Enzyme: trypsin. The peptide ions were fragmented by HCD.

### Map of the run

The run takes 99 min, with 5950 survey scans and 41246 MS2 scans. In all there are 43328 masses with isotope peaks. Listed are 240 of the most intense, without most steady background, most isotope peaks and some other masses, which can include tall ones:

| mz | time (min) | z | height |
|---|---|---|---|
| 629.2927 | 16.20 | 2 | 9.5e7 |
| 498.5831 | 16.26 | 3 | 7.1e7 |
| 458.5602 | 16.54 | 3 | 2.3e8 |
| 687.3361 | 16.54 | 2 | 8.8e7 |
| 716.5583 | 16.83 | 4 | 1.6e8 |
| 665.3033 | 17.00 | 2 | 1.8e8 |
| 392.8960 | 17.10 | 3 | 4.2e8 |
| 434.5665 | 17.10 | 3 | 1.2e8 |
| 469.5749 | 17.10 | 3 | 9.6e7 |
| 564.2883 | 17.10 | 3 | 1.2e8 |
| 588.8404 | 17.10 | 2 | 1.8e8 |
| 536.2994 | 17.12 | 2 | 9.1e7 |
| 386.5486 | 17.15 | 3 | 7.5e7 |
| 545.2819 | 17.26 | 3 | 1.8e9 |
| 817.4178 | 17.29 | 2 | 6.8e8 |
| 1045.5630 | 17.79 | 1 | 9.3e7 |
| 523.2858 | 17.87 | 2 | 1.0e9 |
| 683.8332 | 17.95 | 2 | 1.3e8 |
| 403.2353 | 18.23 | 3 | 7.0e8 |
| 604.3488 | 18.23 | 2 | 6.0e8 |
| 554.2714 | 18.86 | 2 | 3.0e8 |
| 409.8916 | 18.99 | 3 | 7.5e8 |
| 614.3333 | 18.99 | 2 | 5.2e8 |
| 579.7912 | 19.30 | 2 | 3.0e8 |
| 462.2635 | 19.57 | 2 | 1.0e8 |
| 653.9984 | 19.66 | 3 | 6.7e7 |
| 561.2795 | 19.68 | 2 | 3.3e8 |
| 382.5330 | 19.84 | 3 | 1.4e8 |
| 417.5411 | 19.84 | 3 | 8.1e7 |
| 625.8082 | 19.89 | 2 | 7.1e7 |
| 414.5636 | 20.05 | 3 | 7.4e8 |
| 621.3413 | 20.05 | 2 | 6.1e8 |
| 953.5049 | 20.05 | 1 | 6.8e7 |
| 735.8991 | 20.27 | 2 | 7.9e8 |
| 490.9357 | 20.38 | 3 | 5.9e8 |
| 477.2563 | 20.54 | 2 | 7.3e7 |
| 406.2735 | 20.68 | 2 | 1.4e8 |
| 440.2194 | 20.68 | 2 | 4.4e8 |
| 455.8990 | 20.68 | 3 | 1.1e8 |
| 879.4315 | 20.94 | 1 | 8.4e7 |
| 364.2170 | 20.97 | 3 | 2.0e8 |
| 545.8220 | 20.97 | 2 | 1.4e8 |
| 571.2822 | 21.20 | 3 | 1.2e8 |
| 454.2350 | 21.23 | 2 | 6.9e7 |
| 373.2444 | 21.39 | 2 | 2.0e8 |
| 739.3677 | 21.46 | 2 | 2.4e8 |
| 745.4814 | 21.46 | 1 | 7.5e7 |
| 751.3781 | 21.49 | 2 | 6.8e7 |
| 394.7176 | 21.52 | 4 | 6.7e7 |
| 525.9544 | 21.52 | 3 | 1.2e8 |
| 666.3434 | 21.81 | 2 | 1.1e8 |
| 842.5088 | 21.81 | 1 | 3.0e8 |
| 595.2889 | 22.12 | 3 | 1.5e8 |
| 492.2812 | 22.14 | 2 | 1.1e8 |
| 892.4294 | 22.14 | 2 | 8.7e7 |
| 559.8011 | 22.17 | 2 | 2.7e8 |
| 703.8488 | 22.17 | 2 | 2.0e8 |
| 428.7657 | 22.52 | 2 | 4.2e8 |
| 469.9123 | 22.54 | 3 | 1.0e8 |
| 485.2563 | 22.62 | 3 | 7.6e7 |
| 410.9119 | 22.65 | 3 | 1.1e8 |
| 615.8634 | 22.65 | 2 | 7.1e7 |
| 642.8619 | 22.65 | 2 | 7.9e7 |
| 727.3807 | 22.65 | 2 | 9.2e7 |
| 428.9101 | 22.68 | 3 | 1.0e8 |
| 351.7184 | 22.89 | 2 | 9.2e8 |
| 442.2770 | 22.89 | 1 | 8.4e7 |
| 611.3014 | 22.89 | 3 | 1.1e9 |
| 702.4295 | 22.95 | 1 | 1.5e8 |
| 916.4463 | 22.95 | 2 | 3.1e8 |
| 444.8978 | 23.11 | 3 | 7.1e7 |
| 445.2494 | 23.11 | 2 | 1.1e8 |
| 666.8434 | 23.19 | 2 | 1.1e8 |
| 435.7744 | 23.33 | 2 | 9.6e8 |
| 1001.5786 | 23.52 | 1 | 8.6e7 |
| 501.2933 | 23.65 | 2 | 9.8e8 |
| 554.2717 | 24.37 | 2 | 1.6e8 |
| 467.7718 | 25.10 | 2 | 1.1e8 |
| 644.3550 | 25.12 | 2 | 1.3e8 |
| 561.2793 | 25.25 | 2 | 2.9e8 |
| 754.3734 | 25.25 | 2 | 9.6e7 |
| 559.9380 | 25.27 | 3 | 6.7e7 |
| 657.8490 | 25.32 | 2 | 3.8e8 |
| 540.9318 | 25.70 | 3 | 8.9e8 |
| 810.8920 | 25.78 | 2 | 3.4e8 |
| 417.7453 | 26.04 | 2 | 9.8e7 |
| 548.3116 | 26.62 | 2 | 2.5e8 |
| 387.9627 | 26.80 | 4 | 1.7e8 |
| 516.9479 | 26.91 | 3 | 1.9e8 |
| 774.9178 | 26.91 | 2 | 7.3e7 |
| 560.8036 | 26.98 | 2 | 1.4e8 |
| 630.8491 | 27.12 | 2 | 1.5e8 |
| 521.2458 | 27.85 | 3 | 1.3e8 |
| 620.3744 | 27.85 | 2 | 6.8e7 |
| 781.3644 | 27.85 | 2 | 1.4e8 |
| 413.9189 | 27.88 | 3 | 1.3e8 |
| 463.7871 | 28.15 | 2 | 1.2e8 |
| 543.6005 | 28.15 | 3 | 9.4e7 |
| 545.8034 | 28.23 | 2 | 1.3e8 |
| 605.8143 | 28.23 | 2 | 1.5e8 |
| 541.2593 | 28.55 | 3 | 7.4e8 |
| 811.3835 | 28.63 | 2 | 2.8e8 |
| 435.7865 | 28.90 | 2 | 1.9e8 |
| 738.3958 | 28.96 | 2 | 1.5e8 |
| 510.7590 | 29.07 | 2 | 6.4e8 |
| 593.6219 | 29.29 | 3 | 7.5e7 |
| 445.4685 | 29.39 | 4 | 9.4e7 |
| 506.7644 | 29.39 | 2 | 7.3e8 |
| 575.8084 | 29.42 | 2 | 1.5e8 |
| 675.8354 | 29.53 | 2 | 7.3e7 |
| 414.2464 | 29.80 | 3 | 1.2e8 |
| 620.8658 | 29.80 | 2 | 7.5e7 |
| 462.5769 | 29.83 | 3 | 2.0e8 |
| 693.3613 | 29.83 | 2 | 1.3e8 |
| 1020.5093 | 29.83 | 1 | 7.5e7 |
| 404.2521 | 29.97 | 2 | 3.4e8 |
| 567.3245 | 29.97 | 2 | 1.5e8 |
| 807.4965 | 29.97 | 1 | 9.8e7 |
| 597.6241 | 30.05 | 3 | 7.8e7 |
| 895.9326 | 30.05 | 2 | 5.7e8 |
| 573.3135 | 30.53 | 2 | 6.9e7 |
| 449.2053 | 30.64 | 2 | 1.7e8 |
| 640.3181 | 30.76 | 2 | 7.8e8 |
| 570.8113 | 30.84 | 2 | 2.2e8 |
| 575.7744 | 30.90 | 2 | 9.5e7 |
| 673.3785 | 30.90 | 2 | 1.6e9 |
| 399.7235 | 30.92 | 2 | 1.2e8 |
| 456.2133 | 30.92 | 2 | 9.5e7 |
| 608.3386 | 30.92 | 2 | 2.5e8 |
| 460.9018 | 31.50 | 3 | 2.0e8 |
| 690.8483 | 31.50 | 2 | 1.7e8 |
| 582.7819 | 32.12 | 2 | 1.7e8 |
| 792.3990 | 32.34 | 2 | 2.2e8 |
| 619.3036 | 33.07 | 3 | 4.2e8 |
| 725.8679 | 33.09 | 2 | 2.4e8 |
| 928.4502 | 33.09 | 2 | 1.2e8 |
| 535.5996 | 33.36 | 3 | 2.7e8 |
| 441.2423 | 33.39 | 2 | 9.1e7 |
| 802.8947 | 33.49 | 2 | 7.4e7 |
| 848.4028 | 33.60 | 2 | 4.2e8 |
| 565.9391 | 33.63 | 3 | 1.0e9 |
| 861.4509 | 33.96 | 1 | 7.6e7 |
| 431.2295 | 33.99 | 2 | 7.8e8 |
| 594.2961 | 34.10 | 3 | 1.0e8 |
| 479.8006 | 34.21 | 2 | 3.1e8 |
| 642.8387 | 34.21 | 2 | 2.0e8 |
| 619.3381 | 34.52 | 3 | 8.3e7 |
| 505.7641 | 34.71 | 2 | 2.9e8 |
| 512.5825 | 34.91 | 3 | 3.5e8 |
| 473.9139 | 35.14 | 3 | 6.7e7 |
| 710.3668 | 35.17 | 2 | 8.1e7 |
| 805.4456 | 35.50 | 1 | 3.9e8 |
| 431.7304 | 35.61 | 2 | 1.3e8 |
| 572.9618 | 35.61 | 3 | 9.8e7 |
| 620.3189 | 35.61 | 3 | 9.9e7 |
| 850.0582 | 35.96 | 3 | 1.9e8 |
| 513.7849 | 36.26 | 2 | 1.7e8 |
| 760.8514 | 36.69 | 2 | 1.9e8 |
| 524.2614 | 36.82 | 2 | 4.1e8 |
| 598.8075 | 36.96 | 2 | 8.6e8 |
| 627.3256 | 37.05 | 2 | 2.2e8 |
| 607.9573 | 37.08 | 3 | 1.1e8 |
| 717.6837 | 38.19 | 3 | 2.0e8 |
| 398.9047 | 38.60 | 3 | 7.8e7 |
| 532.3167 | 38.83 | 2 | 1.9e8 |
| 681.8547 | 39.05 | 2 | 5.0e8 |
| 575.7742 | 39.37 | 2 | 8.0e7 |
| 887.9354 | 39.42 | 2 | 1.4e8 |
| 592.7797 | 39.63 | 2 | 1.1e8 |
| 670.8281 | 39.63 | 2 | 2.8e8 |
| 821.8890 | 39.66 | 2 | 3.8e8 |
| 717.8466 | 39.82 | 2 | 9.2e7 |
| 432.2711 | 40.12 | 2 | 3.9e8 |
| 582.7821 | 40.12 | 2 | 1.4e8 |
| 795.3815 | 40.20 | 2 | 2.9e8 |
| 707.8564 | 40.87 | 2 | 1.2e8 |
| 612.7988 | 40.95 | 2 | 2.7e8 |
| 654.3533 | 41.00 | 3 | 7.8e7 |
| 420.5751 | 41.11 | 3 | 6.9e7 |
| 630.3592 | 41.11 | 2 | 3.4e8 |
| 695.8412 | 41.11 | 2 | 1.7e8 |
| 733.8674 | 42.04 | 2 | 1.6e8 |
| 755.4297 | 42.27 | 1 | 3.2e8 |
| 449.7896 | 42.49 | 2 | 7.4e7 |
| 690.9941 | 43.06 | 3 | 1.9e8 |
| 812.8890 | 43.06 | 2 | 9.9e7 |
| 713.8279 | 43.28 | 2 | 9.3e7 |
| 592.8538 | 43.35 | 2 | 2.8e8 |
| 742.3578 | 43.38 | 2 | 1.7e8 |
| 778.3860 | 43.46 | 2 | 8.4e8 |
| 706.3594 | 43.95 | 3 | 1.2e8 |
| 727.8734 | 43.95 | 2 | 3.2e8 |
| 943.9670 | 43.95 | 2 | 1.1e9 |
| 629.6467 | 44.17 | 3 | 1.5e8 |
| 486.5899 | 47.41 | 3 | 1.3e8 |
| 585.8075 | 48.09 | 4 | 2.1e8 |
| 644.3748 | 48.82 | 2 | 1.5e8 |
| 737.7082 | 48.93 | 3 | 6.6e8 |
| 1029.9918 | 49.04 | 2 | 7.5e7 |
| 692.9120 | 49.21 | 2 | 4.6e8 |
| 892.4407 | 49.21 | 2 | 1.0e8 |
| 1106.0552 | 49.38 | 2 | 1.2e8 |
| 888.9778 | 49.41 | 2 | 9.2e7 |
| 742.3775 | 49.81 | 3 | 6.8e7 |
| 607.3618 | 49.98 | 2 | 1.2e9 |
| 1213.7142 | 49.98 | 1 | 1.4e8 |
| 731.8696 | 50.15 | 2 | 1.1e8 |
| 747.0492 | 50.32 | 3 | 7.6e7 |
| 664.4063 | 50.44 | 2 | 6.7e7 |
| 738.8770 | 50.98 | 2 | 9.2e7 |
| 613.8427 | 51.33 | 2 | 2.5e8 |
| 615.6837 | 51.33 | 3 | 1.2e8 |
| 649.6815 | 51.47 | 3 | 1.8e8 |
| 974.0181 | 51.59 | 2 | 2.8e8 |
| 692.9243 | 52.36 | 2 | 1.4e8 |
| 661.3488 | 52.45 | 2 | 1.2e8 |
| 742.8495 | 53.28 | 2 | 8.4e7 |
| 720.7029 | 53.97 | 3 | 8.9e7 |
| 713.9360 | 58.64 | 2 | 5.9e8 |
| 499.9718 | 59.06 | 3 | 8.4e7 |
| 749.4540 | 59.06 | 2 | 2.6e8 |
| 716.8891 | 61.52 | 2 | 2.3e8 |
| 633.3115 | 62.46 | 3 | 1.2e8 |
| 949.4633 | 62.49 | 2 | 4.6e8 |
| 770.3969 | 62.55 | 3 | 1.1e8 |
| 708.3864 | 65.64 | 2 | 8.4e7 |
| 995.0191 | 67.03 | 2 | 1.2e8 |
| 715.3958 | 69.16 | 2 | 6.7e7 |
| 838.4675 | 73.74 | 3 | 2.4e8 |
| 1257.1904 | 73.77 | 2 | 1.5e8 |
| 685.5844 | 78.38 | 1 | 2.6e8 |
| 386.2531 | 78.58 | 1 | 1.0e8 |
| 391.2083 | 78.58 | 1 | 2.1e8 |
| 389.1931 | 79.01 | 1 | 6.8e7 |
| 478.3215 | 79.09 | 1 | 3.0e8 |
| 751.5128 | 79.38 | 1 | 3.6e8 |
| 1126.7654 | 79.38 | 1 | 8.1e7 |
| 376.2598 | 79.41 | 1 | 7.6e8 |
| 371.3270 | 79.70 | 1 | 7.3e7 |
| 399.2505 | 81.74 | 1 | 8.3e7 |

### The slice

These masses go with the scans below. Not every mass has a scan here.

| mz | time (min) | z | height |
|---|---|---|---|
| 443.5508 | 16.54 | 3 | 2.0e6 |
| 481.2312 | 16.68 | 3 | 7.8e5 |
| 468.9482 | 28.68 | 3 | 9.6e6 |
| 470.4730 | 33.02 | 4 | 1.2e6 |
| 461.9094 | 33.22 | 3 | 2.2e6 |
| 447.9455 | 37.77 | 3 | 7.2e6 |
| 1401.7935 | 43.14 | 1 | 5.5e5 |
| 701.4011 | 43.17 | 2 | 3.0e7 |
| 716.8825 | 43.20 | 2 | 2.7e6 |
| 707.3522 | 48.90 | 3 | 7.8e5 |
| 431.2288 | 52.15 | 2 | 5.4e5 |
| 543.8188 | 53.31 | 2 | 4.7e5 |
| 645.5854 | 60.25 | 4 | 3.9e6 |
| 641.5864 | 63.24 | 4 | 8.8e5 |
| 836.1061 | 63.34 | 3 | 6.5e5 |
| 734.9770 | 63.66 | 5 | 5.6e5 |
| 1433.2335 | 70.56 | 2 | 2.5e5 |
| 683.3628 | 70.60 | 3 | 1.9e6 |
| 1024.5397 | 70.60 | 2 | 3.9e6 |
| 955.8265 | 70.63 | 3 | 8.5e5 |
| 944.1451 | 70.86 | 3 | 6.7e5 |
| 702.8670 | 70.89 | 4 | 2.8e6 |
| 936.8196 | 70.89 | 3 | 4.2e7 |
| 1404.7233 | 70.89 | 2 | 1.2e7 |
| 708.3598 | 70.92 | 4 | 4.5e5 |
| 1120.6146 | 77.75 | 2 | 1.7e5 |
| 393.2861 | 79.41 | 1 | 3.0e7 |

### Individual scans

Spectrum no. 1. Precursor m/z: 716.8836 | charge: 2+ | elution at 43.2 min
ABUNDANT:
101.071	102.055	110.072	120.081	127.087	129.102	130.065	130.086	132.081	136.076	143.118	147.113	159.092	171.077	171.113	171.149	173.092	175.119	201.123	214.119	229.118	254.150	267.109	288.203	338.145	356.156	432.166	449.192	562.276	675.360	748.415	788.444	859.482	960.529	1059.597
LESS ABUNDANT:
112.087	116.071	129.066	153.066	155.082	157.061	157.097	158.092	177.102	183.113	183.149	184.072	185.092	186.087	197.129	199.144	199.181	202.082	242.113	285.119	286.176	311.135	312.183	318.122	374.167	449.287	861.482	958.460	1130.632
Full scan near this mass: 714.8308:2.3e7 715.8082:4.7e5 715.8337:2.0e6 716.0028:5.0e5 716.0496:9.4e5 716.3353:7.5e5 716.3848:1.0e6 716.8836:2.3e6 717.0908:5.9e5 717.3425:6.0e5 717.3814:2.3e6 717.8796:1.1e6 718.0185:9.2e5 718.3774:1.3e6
Peptide candidates: {"GGSTAVTAILINC[Carbamidomethyl]R": "99%"}
Fragment matches: 112.087: R-17 immonium, 158.092: y1-17, 175.119: y1, 184.072: b3-18, 202.082: b3, 285.119: b4-18, 286.176: int TAI, 318.122: y2-17, 356.156: b5-18, 374.167: b5, 432.166: y3-17, 449.192: y3, 562.276: y4, 675.360: y5, 788.444: y6, 859.482: y7, 960.529: y8, 1059.597: y9, 1130.632: y10

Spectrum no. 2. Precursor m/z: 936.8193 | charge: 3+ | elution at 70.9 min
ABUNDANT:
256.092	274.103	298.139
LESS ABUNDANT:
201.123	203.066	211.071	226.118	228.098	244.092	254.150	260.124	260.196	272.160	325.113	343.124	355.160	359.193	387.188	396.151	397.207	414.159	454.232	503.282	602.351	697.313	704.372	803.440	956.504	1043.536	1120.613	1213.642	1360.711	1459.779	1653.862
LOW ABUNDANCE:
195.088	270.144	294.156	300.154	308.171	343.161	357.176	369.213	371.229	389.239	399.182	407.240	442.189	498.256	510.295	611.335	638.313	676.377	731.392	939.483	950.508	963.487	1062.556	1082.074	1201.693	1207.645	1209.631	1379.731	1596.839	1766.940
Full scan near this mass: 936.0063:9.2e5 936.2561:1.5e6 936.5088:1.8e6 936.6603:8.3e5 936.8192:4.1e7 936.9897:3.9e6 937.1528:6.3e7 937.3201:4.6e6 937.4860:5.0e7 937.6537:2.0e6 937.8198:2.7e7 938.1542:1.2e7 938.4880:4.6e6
Peptide candidates: {"DSAISATPAEVLGHVFGLSPQEVNELK": "99%"}
Fragment matches: 195.088: int GH, 201.123: int IS, 203.066: b2, 226.118: int PQ, 244.092: int NE, 254.150: int SAI-18, 256.092: b3-18, 260.124: int SAT, 260.196: y2, 270.144: int ATP, 272.160: int SAI, 274.103: b3, 294.156: int GHV, 298.139: int PAE, 300.154: int AEV, 308.171: int LGH, 343.161: int EVN, 355.160: int PQE, 357.176: int QEV, 359.193: a4, 371.229: y3-18, 387.188: b4, 389.239: y3, 397.207: int PAEV, 407.240: int VLGH, 442.189: int SPQE, 454.232: int PQEV, 503.282: y4, 510.295: int PAEVL, 602.351: y5, 697.313: int PQEVNE, 731.392: y6, 939.483: y8-17, 956.504: y8, 1043.536: y9, 1082.074: y20^2, 1213.642: y11, 1360.711: y12, 1459.779: y13, 1596.839: y14, 1653.862: y15, 1766.940: y16

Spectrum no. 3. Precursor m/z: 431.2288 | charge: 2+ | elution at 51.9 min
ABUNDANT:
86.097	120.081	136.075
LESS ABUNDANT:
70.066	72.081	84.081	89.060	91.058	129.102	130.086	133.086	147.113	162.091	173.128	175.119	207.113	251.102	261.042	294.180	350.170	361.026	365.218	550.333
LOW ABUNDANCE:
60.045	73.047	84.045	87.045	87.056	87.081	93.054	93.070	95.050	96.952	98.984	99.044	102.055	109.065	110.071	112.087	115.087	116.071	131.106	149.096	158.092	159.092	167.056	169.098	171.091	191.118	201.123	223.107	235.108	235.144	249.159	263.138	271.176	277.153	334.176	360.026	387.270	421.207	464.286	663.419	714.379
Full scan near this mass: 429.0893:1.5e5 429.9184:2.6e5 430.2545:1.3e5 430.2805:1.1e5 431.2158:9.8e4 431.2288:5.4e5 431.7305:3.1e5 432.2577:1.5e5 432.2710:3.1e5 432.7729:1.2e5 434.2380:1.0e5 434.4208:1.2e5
Peptide candidates: {"FSYVAFK": "99%"}
Fragment matches: 60.045: S immonium, 72.081: V immonium, 84.081: K-17 immonium, 120.081: F immonium, 129.102: y1-18, 130.086: y1-17, 136.075: Y immonium, 147.113: y1, 207.113: a2, 223.107: int SY-28, 235.108: b2, 235.144: int YV-28, 251.102: int SY, 263.138: int YV, 277.153: y2-17, 294.180: y2, 334.176: int YVA, 350.170: int SYV, 365.218: y3, 421.207: int SYVA, 464.286: y4, 714.379: y6

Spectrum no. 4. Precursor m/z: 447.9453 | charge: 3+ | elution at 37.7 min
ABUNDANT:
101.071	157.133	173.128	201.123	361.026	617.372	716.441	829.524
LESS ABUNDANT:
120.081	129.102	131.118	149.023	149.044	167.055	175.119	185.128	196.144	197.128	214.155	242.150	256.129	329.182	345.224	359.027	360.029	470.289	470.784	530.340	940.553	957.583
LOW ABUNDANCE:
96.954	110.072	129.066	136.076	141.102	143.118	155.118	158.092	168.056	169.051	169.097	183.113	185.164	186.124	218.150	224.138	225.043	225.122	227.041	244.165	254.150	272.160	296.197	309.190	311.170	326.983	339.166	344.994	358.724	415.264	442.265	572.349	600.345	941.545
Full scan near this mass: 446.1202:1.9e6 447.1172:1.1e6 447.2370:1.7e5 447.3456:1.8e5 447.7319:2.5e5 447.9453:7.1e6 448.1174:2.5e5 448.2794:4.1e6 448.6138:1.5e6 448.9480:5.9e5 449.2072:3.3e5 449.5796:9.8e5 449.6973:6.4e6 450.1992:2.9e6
Peptide candidates: {"ALSLQLVSK[Carbamidomethyl]GIR": "75%", "none of these": "25%"}
Fragment matches: 101.071: Q immonium, 157.133: a2, 158.092: y1-17, 173.128: int LS-28, 175.119: y1, 183.113: int LS-18, 185.128: b2, 201.123: int LS, 214.155: int LQ-28, 242.150: int LQ, 244.165: a3, 254.150: b3-18, 272.160: b3, 309.190: y5^2, 311.170: int SLQ-18, 329.182: int SLQ, 345.224: y3, 358.724: y6^2, 415.264: y7^2, 442.265: p-17^3, 470.289: y8-18^2, 470.784: y8-17^2, 530.340: y4, 600.345: y5-17, 617.372: y5, 716.441: y6, 829.524: y7, 940.553: y8-17, 957.583: y8

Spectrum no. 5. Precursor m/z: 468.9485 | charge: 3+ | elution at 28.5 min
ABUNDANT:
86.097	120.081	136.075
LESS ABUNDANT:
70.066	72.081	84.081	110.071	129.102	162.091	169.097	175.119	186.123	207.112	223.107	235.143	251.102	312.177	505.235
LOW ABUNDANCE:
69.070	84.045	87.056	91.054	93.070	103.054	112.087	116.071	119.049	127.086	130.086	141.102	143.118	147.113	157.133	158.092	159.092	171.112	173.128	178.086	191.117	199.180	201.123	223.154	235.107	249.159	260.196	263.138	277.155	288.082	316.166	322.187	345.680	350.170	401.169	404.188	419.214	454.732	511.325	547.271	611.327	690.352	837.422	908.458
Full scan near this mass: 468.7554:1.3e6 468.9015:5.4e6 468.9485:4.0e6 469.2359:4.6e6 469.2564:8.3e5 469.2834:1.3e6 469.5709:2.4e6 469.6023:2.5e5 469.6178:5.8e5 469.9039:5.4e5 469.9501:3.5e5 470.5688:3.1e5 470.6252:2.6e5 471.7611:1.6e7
Peptide candidates: {"KLAPTIGIAIDHR": "90%"}
Fragment matches: 70.066: P immonium, 84.081: K-17 immonium, 86.097: L/I immonium, 110.071: H immonium, 112.087: R-17 immonium, 158.092: y1-17, 175.119: y1, 312.177: y2, 511.325: b5, 611.327: y5

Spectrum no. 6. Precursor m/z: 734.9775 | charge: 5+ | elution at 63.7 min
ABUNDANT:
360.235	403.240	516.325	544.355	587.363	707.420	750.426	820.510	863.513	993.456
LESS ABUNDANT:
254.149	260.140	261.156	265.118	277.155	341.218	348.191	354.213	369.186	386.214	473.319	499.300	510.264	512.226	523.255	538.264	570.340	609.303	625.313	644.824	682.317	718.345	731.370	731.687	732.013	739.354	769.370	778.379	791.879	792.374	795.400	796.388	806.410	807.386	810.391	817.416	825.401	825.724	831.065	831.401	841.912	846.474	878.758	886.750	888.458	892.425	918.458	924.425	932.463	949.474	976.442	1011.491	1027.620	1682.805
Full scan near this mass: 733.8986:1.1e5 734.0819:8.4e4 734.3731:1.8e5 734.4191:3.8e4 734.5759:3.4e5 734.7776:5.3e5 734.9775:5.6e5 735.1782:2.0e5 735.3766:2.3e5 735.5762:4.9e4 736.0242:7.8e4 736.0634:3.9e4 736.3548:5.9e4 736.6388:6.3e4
Peptide candidates: {"LSAEHGSLHKNAM[Oxidation]FVPHYNLNANC[Carbamidomethyl]VIYTLKGR": "35%", "none of these": "65%"}
Fragment matches: 254.149: b3-18, 360.235: y3, 473.319: y4, 538.264: b5, 682.317: b7, 731.370: p-18^5, 795.400: b8, 932.463: b9

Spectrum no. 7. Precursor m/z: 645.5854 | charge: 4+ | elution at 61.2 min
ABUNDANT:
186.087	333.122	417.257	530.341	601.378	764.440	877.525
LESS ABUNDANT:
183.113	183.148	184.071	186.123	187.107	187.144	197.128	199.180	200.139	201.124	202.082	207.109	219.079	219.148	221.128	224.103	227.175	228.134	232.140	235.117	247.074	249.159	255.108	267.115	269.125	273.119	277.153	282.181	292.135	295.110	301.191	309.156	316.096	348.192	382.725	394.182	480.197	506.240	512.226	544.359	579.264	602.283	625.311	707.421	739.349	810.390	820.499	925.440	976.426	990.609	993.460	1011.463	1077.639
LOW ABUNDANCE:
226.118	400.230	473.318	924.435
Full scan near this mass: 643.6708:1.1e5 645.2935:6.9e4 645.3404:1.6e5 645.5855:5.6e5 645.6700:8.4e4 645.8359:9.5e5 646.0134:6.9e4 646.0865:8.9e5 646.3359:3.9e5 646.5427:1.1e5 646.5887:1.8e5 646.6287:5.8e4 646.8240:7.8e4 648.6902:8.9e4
Peptide candidates: {"NAM[Oxidation]FVPHYNLNANSIIYALK[Carbamidomethyl]GR": "35%", "NAM[Oxidation]FVPHYNLNANSILYALK[Carbamidomethyl]GR": "35%", "none of these": "30%"}
Fragment matches (first sequence): 183.113: int SI-18, 184.071: int NS-18, 186.087: b2, 197.128: int VP, 199.180: int II-28, 200.139: int NL-28, 201.124: int SI, 202.082: int NS, 219.079: int AM[Oxidation], 227.175: int II, 228.134: int NL, 232.140: y2, 235.117: int PH, 249.159: int IY-28, 255.108: int ANS-18, 267.115: int M[Oxidation]F-28, 269.125: b3-64, 273.119: int ANS, 277.153: int IY, 295.110: int M[Oxidation]F, 301.191: y5^2, 316.096: b3-17, 333.122: b3, 348.192: int IYA, 382.725: y6^2, 394.182: int M[Oxidation]FV, 400.230: y3-17, 417.257: y3, 512.226: int PHYN, 530.341: y4, 579.264: b5, 601.378: y5, 602.283: b10^2, 625.311: int PHYNL, 739.349: int PHYNLN, 764.440: y6, 877.525: y7, 976.426: b8, 990.609: y8, 1077.639: y9

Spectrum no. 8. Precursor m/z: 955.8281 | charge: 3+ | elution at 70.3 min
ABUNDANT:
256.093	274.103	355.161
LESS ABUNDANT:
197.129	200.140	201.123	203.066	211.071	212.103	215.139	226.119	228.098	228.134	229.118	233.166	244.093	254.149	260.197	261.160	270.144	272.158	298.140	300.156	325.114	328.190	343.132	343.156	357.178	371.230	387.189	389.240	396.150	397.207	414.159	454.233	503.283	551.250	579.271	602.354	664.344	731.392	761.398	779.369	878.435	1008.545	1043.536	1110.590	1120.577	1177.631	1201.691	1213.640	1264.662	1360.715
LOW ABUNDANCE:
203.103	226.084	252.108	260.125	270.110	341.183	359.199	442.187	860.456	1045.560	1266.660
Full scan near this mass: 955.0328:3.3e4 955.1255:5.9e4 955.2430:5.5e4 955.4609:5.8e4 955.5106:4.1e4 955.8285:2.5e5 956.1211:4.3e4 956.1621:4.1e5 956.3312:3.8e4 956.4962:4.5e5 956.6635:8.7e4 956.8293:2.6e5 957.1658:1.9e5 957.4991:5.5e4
Peptide candidates: {"DSAISATPAEVLGH[Carbamidomethyl]VFGLSPQEVNELK": "25%", "DSAISATPAE[Carbamidomethyl]VLGHVFGLSPQEVNELK": "10%", "none of these": "65%"}
Fragment matches (first sequence): 201.123: int IS, 203.066: b2, 226.084: int NE-18, 226.119: int PQ, 229.118: int EV, 244.093: int NE, 252.108: int GH[Carbamidomethyl], 254.149: int SAI-18, 256.093: b3-18, 260.125: int SAT, 260.197: y2, 270.144: int ATP, 272.158: int SAI, 274.103: b3, 298.140: int PAE, 300.156: int AEV, 341.183: int ATPA, 355.161: int PQE, 357.178: int QEV, 371.230: y3-18, 387.189: b4, 389.240: y3, 397.207: int PAEV, 454.233: int PQEV, 503.283: y4, 602.354: y5, 731.392: y6, 1043.536: y9, 1110.590: y20^2, 1213.640: y11, 1360.715: y12

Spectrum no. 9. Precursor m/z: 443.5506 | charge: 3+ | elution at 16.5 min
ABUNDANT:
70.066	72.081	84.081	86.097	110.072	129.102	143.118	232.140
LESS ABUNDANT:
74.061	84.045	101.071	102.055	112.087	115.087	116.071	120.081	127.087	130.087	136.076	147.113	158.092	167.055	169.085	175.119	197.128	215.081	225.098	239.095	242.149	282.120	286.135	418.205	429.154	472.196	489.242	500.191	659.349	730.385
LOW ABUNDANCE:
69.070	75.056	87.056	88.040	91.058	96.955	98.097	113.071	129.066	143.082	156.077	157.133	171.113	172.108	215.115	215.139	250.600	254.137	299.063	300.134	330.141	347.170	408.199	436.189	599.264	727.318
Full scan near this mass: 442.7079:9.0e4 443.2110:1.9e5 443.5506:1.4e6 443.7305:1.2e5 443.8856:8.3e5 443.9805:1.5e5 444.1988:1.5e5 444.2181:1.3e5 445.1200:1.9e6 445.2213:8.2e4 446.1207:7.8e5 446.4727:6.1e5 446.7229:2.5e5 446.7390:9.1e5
Peptide candidates: {"HSGM[Oxidation]AVAGLAADGR": "99%"}
Fragment matches: 72.081: V immonium, 86.097: L/I immonium, 88.040: D immonium, 101.071: int AG-28, 110.072: H immonium, 112.087: R-17 immonium, 115.087: int AA-28, 129.066: int AG, 143.082: int AA, 143.118: int AV-28, 158.092: y1-17, 171.113: int AV, 175.119: y1, 215.081: b4^2, 215.115: y2-17, 225.098: b2, 232.140: y2, 242.149: int AVA, 250.600: b5^2, 282.120: b3, 300.134: b6^2, 330.141: y3-17, 347.170: y3, 418.205: y4, 429.154: b4, 472.196: a5, 489.242: y5, 500.191: b5, 599.264: b6, 659.349: y7, 727.318: b8, 730.385: y8

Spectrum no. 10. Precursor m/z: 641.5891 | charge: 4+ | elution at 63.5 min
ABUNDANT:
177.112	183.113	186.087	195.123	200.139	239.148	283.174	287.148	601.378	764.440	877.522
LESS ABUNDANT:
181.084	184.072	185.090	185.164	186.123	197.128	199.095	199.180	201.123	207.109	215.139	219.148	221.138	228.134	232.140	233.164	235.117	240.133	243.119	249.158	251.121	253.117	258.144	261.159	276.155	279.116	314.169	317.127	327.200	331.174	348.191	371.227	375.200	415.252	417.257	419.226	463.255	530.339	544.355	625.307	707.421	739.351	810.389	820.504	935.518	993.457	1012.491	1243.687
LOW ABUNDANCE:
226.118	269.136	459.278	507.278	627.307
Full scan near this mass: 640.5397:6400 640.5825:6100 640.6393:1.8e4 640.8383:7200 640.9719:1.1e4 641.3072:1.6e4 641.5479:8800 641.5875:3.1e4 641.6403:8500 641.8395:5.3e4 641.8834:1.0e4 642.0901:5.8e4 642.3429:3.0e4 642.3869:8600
Peptide candidates: {"NAMFVPHYNLNANSIIYALK[Carbamidomethyl]GR": "20%", "NAMFVPHYNLNANSILYALK[Carbamidomethyl]GR": "20%", "none of these": "60%"}
Fragment matches (first sequence): 186.087: b2, 232.140: y2, 317.127: b3, 417.257: y3, 530.339: y4, 601.378: y5, 764.440: y6, 877.522: y7

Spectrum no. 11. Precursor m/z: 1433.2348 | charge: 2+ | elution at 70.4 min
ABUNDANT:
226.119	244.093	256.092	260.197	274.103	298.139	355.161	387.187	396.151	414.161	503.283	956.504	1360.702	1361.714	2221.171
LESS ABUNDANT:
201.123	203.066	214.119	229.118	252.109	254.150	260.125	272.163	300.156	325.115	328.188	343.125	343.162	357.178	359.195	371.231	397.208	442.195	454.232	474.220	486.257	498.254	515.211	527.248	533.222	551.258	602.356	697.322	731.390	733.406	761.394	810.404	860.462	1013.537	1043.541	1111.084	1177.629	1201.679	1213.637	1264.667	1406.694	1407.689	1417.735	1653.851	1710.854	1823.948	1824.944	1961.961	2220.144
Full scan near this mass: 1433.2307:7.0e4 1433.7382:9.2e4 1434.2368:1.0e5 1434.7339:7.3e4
Against scan 2, the neutral mass is about 57.02 Da heavier. Recurring here: that scan's y2, y4, y5, y6, y8, y9, y11 and y12. Moved by the same mass: scan 2's y14 to 1653.851, y15 to 1710.854, y16 to 1823.948.
Peptide candidates: {"DSAISATPAEVLGH[Carbamidomethyl]VFGLSPQEVNELK": "85%", "none of these": "15%"}
Fragment matches: 201.123: int IS, 203.066: b2, 214.119: int VN, 226.119: int PQ, 229.118: int EV, 244.093: int NE, 252.109: int GH[Carbamidomethyl], 254.150: int SAI-18, 256.092: b3-18, 260.125: int SAT, 260.197: y2, 272.163: int SAI, 274.103: b3, 298.139: int PAE, 300.156: int AEV, 343.162: int EVN, 355.161: int PQE, 357.178: int QEV, 359.195: a4, 371.231: y3-18, 387.187: b4, 397.208: int PAEV, 442.195: int SPQE, 474.220: b5, 486.257: y4-17, 503.283: y4, 527.248: b6-18, 602.356: y5, 731.390: y6, 956.504: y8, 1043.541: y9, 1213.637: y11, 1360.702: y12, 1361.714: y12 isotope, 1406.694: b14, 1407.689: b14 isotope, 1653.851: y14, 1710.854: y15, 1823.948: y16, 1824.944: y16 isotope, 2220.144: y20

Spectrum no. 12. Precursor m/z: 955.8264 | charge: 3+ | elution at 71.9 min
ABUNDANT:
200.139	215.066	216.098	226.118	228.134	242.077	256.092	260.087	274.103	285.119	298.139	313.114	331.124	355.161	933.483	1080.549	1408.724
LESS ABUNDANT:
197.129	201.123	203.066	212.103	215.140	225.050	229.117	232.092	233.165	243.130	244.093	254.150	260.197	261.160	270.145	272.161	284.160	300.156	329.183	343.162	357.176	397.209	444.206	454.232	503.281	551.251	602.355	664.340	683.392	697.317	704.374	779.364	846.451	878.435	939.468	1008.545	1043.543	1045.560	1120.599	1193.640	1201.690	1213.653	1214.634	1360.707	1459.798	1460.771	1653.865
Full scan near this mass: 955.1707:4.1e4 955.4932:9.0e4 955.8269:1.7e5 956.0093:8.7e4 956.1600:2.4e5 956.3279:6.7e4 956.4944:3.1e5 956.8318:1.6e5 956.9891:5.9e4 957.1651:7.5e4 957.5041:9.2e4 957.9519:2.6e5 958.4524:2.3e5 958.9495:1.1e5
Peptide candidates: {"[Carbamidomethyl]-DSAISATPAEVLGHVFGLSPQEVNELK": "35%", "none of these": "65%"}
Fragment matches: 232.092: a2, 242.077: b2-18, 254.150: int SAI-18, 260.087: b2, 260.197: y2, 270.145: int ATP, 272.161: int SAI, 298.139: int PAE, 300.156: int AEV, 313.114: b3-18, 331.124: b3, 343.162: int EVN, 355.161: int PQE, 357.176: int QEV, 397.209: int PAEV, 444.206: b4, 454.232: int PQEV, 503.281: y4, 602.355: y5, 697.317: int PQEVNE, 939.468: y8-17, 1043.543: y9, 1213.653: y11, 1360.707: y12, 1459.798: y13, 1653.865: y15

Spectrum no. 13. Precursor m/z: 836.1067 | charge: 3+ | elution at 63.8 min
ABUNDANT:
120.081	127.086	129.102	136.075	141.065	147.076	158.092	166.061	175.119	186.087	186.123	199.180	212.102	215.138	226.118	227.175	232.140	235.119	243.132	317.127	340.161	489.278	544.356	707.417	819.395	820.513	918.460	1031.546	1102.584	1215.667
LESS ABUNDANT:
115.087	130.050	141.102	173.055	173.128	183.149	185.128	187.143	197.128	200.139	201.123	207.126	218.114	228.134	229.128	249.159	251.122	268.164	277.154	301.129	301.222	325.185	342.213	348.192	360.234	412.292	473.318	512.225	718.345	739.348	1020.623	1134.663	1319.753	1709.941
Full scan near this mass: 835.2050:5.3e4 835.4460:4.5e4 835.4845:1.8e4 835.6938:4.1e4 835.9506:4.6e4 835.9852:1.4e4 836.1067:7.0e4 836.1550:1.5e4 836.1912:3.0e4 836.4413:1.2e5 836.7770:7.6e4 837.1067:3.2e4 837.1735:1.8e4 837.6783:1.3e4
Peptide candidates: {"NAMFVPHYNLNANSIIYALKGR": "50%", "NAMFVPHYNLNANSILYALKGR": "50%"}
Fragment matches (first sequence): 120.081: F immonium, 136.075: Y immonium, 158.092: a2, 175.119: y1, 186.087: b2, 232.140: y2, 317.127: b3, 348.192: int IYA, 360.234: y3, 473.318: y4, 512.225: int PHYN, 544.356: y5, 707.417: y6, 739.348: int PHYNLN, 1020.623: y9, 1134.663: y10, 1319.753: y12, 1709.941: y15

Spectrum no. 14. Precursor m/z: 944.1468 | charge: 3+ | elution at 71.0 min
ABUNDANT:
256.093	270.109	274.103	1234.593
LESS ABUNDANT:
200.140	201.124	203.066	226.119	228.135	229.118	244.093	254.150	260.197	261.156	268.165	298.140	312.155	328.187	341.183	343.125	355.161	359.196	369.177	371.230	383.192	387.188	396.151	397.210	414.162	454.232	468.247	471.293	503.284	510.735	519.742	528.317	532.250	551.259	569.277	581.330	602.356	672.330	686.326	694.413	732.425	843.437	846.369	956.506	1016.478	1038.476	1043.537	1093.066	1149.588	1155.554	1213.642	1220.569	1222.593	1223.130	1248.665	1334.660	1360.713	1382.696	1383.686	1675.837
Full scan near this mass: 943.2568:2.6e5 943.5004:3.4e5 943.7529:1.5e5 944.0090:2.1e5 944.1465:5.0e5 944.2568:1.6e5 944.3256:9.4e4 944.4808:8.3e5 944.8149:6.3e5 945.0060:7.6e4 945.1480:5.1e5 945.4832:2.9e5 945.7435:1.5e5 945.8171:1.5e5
Compared with scan 2, this peptide measures about 21.98 Da heavier. Recurring here: that scan's b4, y2, y4, y5, y8, y9, y11 and y12. Moved by the same mass, divided by the ion's charge: that scan's y20^2 to 1093.066.
Peptide candidates: {"DSAISATPAEVLGHVFGLSPQEVNELK plus a sodium ion in place of a proton (+21.982 Da), site not determined": "90%"}
Fragment matches: 201.124: int IS, 203.066: b2, 226.119: int PQ, 229.118: int EV, 244.093: int NE, 256.093: b3-18, 260.197: y2, 274.103: b3, 341.183: int ATPA, 355.161: int PQE, 359.196: a4, 369.177: b4-18, 371.230: y3-18, 387.188: b4, 454.232: int PQEV, 503.284: y4, 602.356: y5, 686.326: b14^2, 956.506: y8, 1043.537: y9, 1093.066: y20^2, 1213.642: y11, 1234.593: b13, 1360.713: y12

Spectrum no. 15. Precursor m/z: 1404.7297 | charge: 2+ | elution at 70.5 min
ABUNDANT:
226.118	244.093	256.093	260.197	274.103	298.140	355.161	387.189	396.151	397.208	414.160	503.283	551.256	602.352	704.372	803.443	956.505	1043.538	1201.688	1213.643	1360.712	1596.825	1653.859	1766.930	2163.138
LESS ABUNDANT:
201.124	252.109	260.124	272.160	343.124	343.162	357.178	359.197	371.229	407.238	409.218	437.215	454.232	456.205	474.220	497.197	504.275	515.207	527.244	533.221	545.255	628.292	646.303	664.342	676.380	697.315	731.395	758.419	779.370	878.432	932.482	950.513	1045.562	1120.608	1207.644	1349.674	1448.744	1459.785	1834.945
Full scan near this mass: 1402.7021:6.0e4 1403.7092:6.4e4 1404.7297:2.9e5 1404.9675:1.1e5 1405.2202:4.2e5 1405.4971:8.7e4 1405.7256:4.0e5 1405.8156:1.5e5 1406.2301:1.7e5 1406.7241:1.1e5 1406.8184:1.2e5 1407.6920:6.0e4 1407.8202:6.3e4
The same neutral mass as scan 2, in a different charge state and at about the same time. The peaks in common include that scan's y8, y9, y11, y12, y13, y14, y15 and y16.
Peptide candidates: {"DSAISATPAEVLGHVFGLSPQEVNELK": "99%"}
Fragment matches: 201.124: int IS, 226.118: int PQ, 244.093: int NE, 256.093: b3-18, 260.124: int SAT, 260.197: y2, 272.160: int SAI, 274.103: b3, 298.140: int PAE, 343.162: int EVN, 355.161: int PQE, 357.178: int QEV, 371.229: y3-18, 387.189: b4, 397.208: int PAEV, 407.238: int VLGH, 454.232: int PQEV, 456.205: b5-18, 474.220: b5, 503.283: y4, 527.244: b6-18, 545.255: b6, 602.352: y5, 628.292: b7-18, 646.303: b7, 697.315: int PQEVNE, 731.395: y6, 956.505: y8, 1043.538: y9, 1213.643: y11, 1349.674: b14, 1360.712: y12, 1448.744: b15, 1459.785: y13, 1596.825: y14, 1653.859: y15, 1766.930: y16, 1834.945: b19-18, 2163.138: y20

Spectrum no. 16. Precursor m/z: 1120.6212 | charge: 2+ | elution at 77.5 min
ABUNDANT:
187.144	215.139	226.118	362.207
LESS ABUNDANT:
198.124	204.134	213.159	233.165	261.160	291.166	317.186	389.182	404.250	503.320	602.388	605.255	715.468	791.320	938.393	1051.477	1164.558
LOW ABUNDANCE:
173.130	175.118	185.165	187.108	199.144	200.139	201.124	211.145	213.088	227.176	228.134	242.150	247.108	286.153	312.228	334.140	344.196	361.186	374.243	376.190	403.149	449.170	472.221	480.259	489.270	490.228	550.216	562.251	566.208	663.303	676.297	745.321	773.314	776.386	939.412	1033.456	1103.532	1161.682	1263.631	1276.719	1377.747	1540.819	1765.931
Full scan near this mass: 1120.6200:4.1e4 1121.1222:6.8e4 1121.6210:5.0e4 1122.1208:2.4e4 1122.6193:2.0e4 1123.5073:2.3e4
Peptide candidates: {"TLFLPQYTDADFILVVLSGK": "45%", "TIFLPQYTDADFILVVLSGK": "45%"}
Fragment matches (first sequence): 173.130: int LS-28, 185.165: int LV-28, 187.108: y2-17, 187.144: a2, 198.124: int PQ-28, 199.144: int VV, 201.124: int LS, 204.134: y2, 211.145: int LP, 213.159: int LV, 215.139: b2, 226.118: int PQ, 227.176: int IL, 233.165: int LF-28, 261.160: int LF, 291.166: y3, 312.228: int LVV, 334.140: int ADF, 344.196: b3-18, 362.207: b3, 374.243: int LFL, 389.182: int PQY, 404.250: y4, 449.170: int DADF, 489.270: int DFIL, 490.228: int PQYT, 503.320: y5, 602.388: y6, 605.255: int PQYTD, 676.297: int PQYTDA, 715.468: y7, 1161.682: y11, 1276.719: y12, 1377.747: y13, 1540.819: y14, 1765.931: y16

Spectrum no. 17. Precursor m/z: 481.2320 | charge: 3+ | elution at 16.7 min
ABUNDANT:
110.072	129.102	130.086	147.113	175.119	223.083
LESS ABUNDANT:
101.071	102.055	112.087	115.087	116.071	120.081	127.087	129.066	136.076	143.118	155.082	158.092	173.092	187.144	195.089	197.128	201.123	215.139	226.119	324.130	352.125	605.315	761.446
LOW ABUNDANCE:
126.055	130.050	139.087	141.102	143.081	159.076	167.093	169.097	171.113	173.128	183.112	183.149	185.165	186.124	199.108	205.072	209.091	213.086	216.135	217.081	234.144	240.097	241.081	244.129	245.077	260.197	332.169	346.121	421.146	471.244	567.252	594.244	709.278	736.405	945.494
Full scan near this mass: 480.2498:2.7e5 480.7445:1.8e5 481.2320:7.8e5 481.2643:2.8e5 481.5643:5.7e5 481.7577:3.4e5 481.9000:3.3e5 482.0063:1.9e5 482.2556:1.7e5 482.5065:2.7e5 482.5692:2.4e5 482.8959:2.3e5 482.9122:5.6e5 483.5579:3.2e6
Peptide candidates: {"[Formyl]-GHEEIDKDETLK": "85%", "none of these": "15%"}
Fragment matches: 102.055: E immonium, 110.072: H immonium, 129.102: y1-18, 130.086: y1-17, 147.113: y1, 195.089: a2, 205.072: b2-18, 223.083: b2, 260.197: y2, 324.130: a3, 352.125: b3, 605.315: y5, 709.278: b6

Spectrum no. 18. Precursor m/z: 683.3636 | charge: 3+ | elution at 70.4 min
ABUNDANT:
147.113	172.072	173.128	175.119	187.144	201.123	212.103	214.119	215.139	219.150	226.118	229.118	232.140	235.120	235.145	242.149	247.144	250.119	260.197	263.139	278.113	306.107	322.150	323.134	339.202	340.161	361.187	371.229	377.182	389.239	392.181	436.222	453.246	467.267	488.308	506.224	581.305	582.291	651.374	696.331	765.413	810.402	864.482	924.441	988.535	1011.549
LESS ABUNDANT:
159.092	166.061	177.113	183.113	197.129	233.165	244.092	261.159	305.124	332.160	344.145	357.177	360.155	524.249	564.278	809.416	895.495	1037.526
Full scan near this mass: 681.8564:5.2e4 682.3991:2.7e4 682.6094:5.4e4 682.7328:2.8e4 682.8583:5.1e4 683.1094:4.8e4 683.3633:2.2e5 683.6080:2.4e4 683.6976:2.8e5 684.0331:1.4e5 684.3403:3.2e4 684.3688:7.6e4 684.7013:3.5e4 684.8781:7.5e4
Peptide candidates: {"NPQLQDLDIFVNYVEIK": "99%"}
Fragment matches: 147.113: y1, 201.123: int DL-28, 212.103: b2, 214.119: int VN, 219.150: int FV-28, 226.118: int PQ, 229.118: int DL, 233.165: int IF-28, 235.145: int YV-28, 242.149: int QL, 244.092: int QD, 247.144: int FV, 250.119: int NY-28, 260.197: y2, 261.159: int IF, 263.139: int YV, 278.113: int NY, 322.150: b3-18, 323.134: b3-17, 339.202: int PQL, 340.161: b3, 344.145: int DLD, 357.177: int LQD, 361.187: int FVN, 371.229: y3-18, 377.182: int VNY, 389.239: y3, 392.181: int YVE, 436.222: b4-17, 453.246: b4, 488.308: y4, 506.224: int NYVE, 524.249: int FVNY, 564.278: b5-17, 581.305: b5, 582.291: int PQLQD, 651.374: y5, 696.331: b6, 765.413: y6, 809.416: b7, 864.482: y7, 924.441: b8, 1011.549: y8, 1037.526: b9

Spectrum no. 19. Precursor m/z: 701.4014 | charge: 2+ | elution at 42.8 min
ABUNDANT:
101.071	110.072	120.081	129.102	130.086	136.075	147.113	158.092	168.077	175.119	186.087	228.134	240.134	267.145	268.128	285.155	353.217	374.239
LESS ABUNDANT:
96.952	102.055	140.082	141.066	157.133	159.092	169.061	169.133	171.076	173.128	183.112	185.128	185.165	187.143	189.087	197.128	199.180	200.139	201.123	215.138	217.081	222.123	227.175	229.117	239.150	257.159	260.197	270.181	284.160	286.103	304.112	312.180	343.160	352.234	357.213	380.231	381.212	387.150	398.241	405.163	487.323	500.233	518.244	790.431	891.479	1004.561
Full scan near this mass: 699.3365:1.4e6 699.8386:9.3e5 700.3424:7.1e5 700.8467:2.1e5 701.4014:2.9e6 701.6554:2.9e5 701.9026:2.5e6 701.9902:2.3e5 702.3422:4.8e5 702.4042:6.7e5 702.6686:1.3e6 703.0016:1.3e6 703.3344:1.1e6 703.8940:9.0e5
Peptide candidates: {"QGVILTSTDLNIK": "99%"}
Fragment matches: 101.071: a1, 129.102: y1-18, 130.086: y1-17, 147.113: y1, 158.092: a2, 168.077: b2-18, 169.061: b2-17, 171.076: int TS-18, 186.087: b2, 187.143: int LT-28, 189.087: int TS, 197.128: int LT-18, 199.180: int IL-28, 200.139: int LN-28, 201.123: int DL-28, 215.138: int LT, 217.081: int TD, 227.175: int IL, 228.134: int LN, 229.117: int DL, 257.159: a3, 260.197: y2, 267.145: b3-18, 268.128: b3-17, 270.181: int GVI, 285.155: b3, 286.103: int STD-18, 304.112: int STD, 343.160: int DLN, 357.213: y3-17, 374.239: y3, 380.231: b4-18, 381.212: b4-17, 398.241: b4, 405.163: int TSTD, 487.323: y4, 790.431: y7, 891.479: y8, 1004.561: y9

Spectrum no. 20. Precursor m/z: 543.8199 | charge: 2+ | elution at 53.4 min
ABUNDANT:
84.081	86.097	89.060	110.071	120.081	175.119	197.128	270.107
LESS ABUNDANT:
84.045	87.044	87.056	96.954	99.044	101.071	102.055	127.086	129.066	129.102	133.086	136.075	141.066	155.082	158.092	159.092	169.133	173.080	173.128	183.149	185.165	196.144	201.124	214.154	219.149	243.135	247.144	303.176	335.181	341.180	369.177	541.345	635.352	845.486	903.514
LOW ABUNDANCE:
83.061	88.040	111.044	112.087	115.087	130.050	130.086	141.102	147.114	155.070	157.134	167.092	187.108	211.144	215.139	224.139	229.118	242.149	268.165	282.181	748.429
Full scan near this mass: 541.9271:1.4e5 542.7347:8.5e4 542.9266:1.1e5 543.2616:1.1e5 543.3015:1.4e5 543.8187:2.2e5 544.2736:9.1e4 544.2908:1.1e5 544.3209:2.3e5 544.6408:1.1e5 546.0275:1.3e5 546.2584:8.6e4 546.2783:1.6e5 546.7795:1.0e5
Peptide candidates: {"QLPIAFLER": "50%", "QIPIAFLER": "50%"}
Fragment matches (first sequence): 84.045: E-18 immonium, 86.097: L/I immonium, 101.071: a1, 102.055: E immonium, 112.087: R-17 immonium, 120.081: F immonium, 158.092: y1-17, 175.119: y1, 214.154: a2, 224.139: b2-18, 242.149: b2, 282.181: int PIA, 635.352: y5, 748.429: y6, 845.486: y7

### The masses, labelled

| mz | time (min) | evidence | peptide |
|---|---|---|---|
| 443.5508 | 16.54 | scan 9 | HSGM[Oxidation]AVAGLAADGR |
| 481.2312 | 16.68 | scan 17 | [Formyl]-GHEEIDKDETLK |
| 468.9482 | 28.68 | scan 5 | KLAPTIGIAIDHR |
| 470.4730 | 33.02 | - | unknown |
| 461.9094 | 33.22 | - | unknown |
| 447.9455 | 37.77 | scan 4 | ALSLQLVSK[Carbamidomethyl]GIR (uncertain) |
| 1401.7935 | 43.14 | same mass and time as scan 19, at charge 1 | QGVILTSTDLNIK |
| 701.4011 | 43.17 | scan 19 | QGVILTSTDLNIK |
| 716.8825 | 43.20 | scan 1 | GGSTAVTAILINC[Carbamidomethyl]R |
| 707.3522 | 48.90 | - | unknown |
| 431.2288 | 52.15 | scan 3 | FSYVAFK |
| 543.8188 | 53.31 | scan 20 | QLPIAFLER (I or L uncertain) |
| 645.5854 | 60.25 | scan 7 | NAM[Oxidation]FVPHYNLNANSIIYALK[Carbamidomethyl]GR (only a guess) |
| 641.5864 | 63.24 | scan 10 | NAMFVPHYNLNANSIIYALK[Carbamidomethyl]GR (only a guess) |
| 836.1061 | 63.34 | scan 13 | NAMFVPHYNLNANSIIYALKGR (I or L uncertain) |
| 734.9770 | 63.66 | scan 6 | LSAEHGSLHKNAM[Oxidation]FVPHYNLNANC[Carbamidomethyl]VIYTLKGR (only a guess) |
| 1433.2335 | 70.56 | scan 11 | DSAISATPAEVLGH[Carbamidomethyl]VFGLSPQEVNELK |
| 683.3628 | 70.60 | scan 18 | NPQLQDLDIFVNYVEIK |
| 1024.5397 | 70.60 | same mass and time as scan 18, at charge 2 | NPQLQDLDIFVNYVEIK |
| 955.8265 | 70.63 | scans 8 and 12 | [Carbamidomethyl]-DSAISATPAEVLGHVFGLSPQEVNELK (only a guess) |
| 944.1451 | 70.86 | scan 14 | DSAISATPAEVLGHVFGLSPQEVNELK and a sodium ion in place of a proton (+21.982 Da), position not fixed by the fragments |
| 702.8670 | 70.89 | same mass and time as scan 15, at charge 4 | DSAISATPAEVLGHVFGLSPQEVNELK |
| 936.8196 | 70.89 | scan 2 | DSAISATPAEVLGHVFGLSPQEVNELK |
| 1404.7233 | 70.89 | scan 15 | DSAISATPAEVLGHVFGLSPQEVNELK |
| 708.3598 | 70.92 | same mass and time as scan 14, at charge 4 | DSAISATPAEVLGHVFGLSPQEVNELK with a sodium ion in place of a proton (+21.982 Da); the site is not settled |
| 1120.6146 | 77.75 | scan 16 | TLFLPQYTDADFILVVLSGK (I or L uncertain) |
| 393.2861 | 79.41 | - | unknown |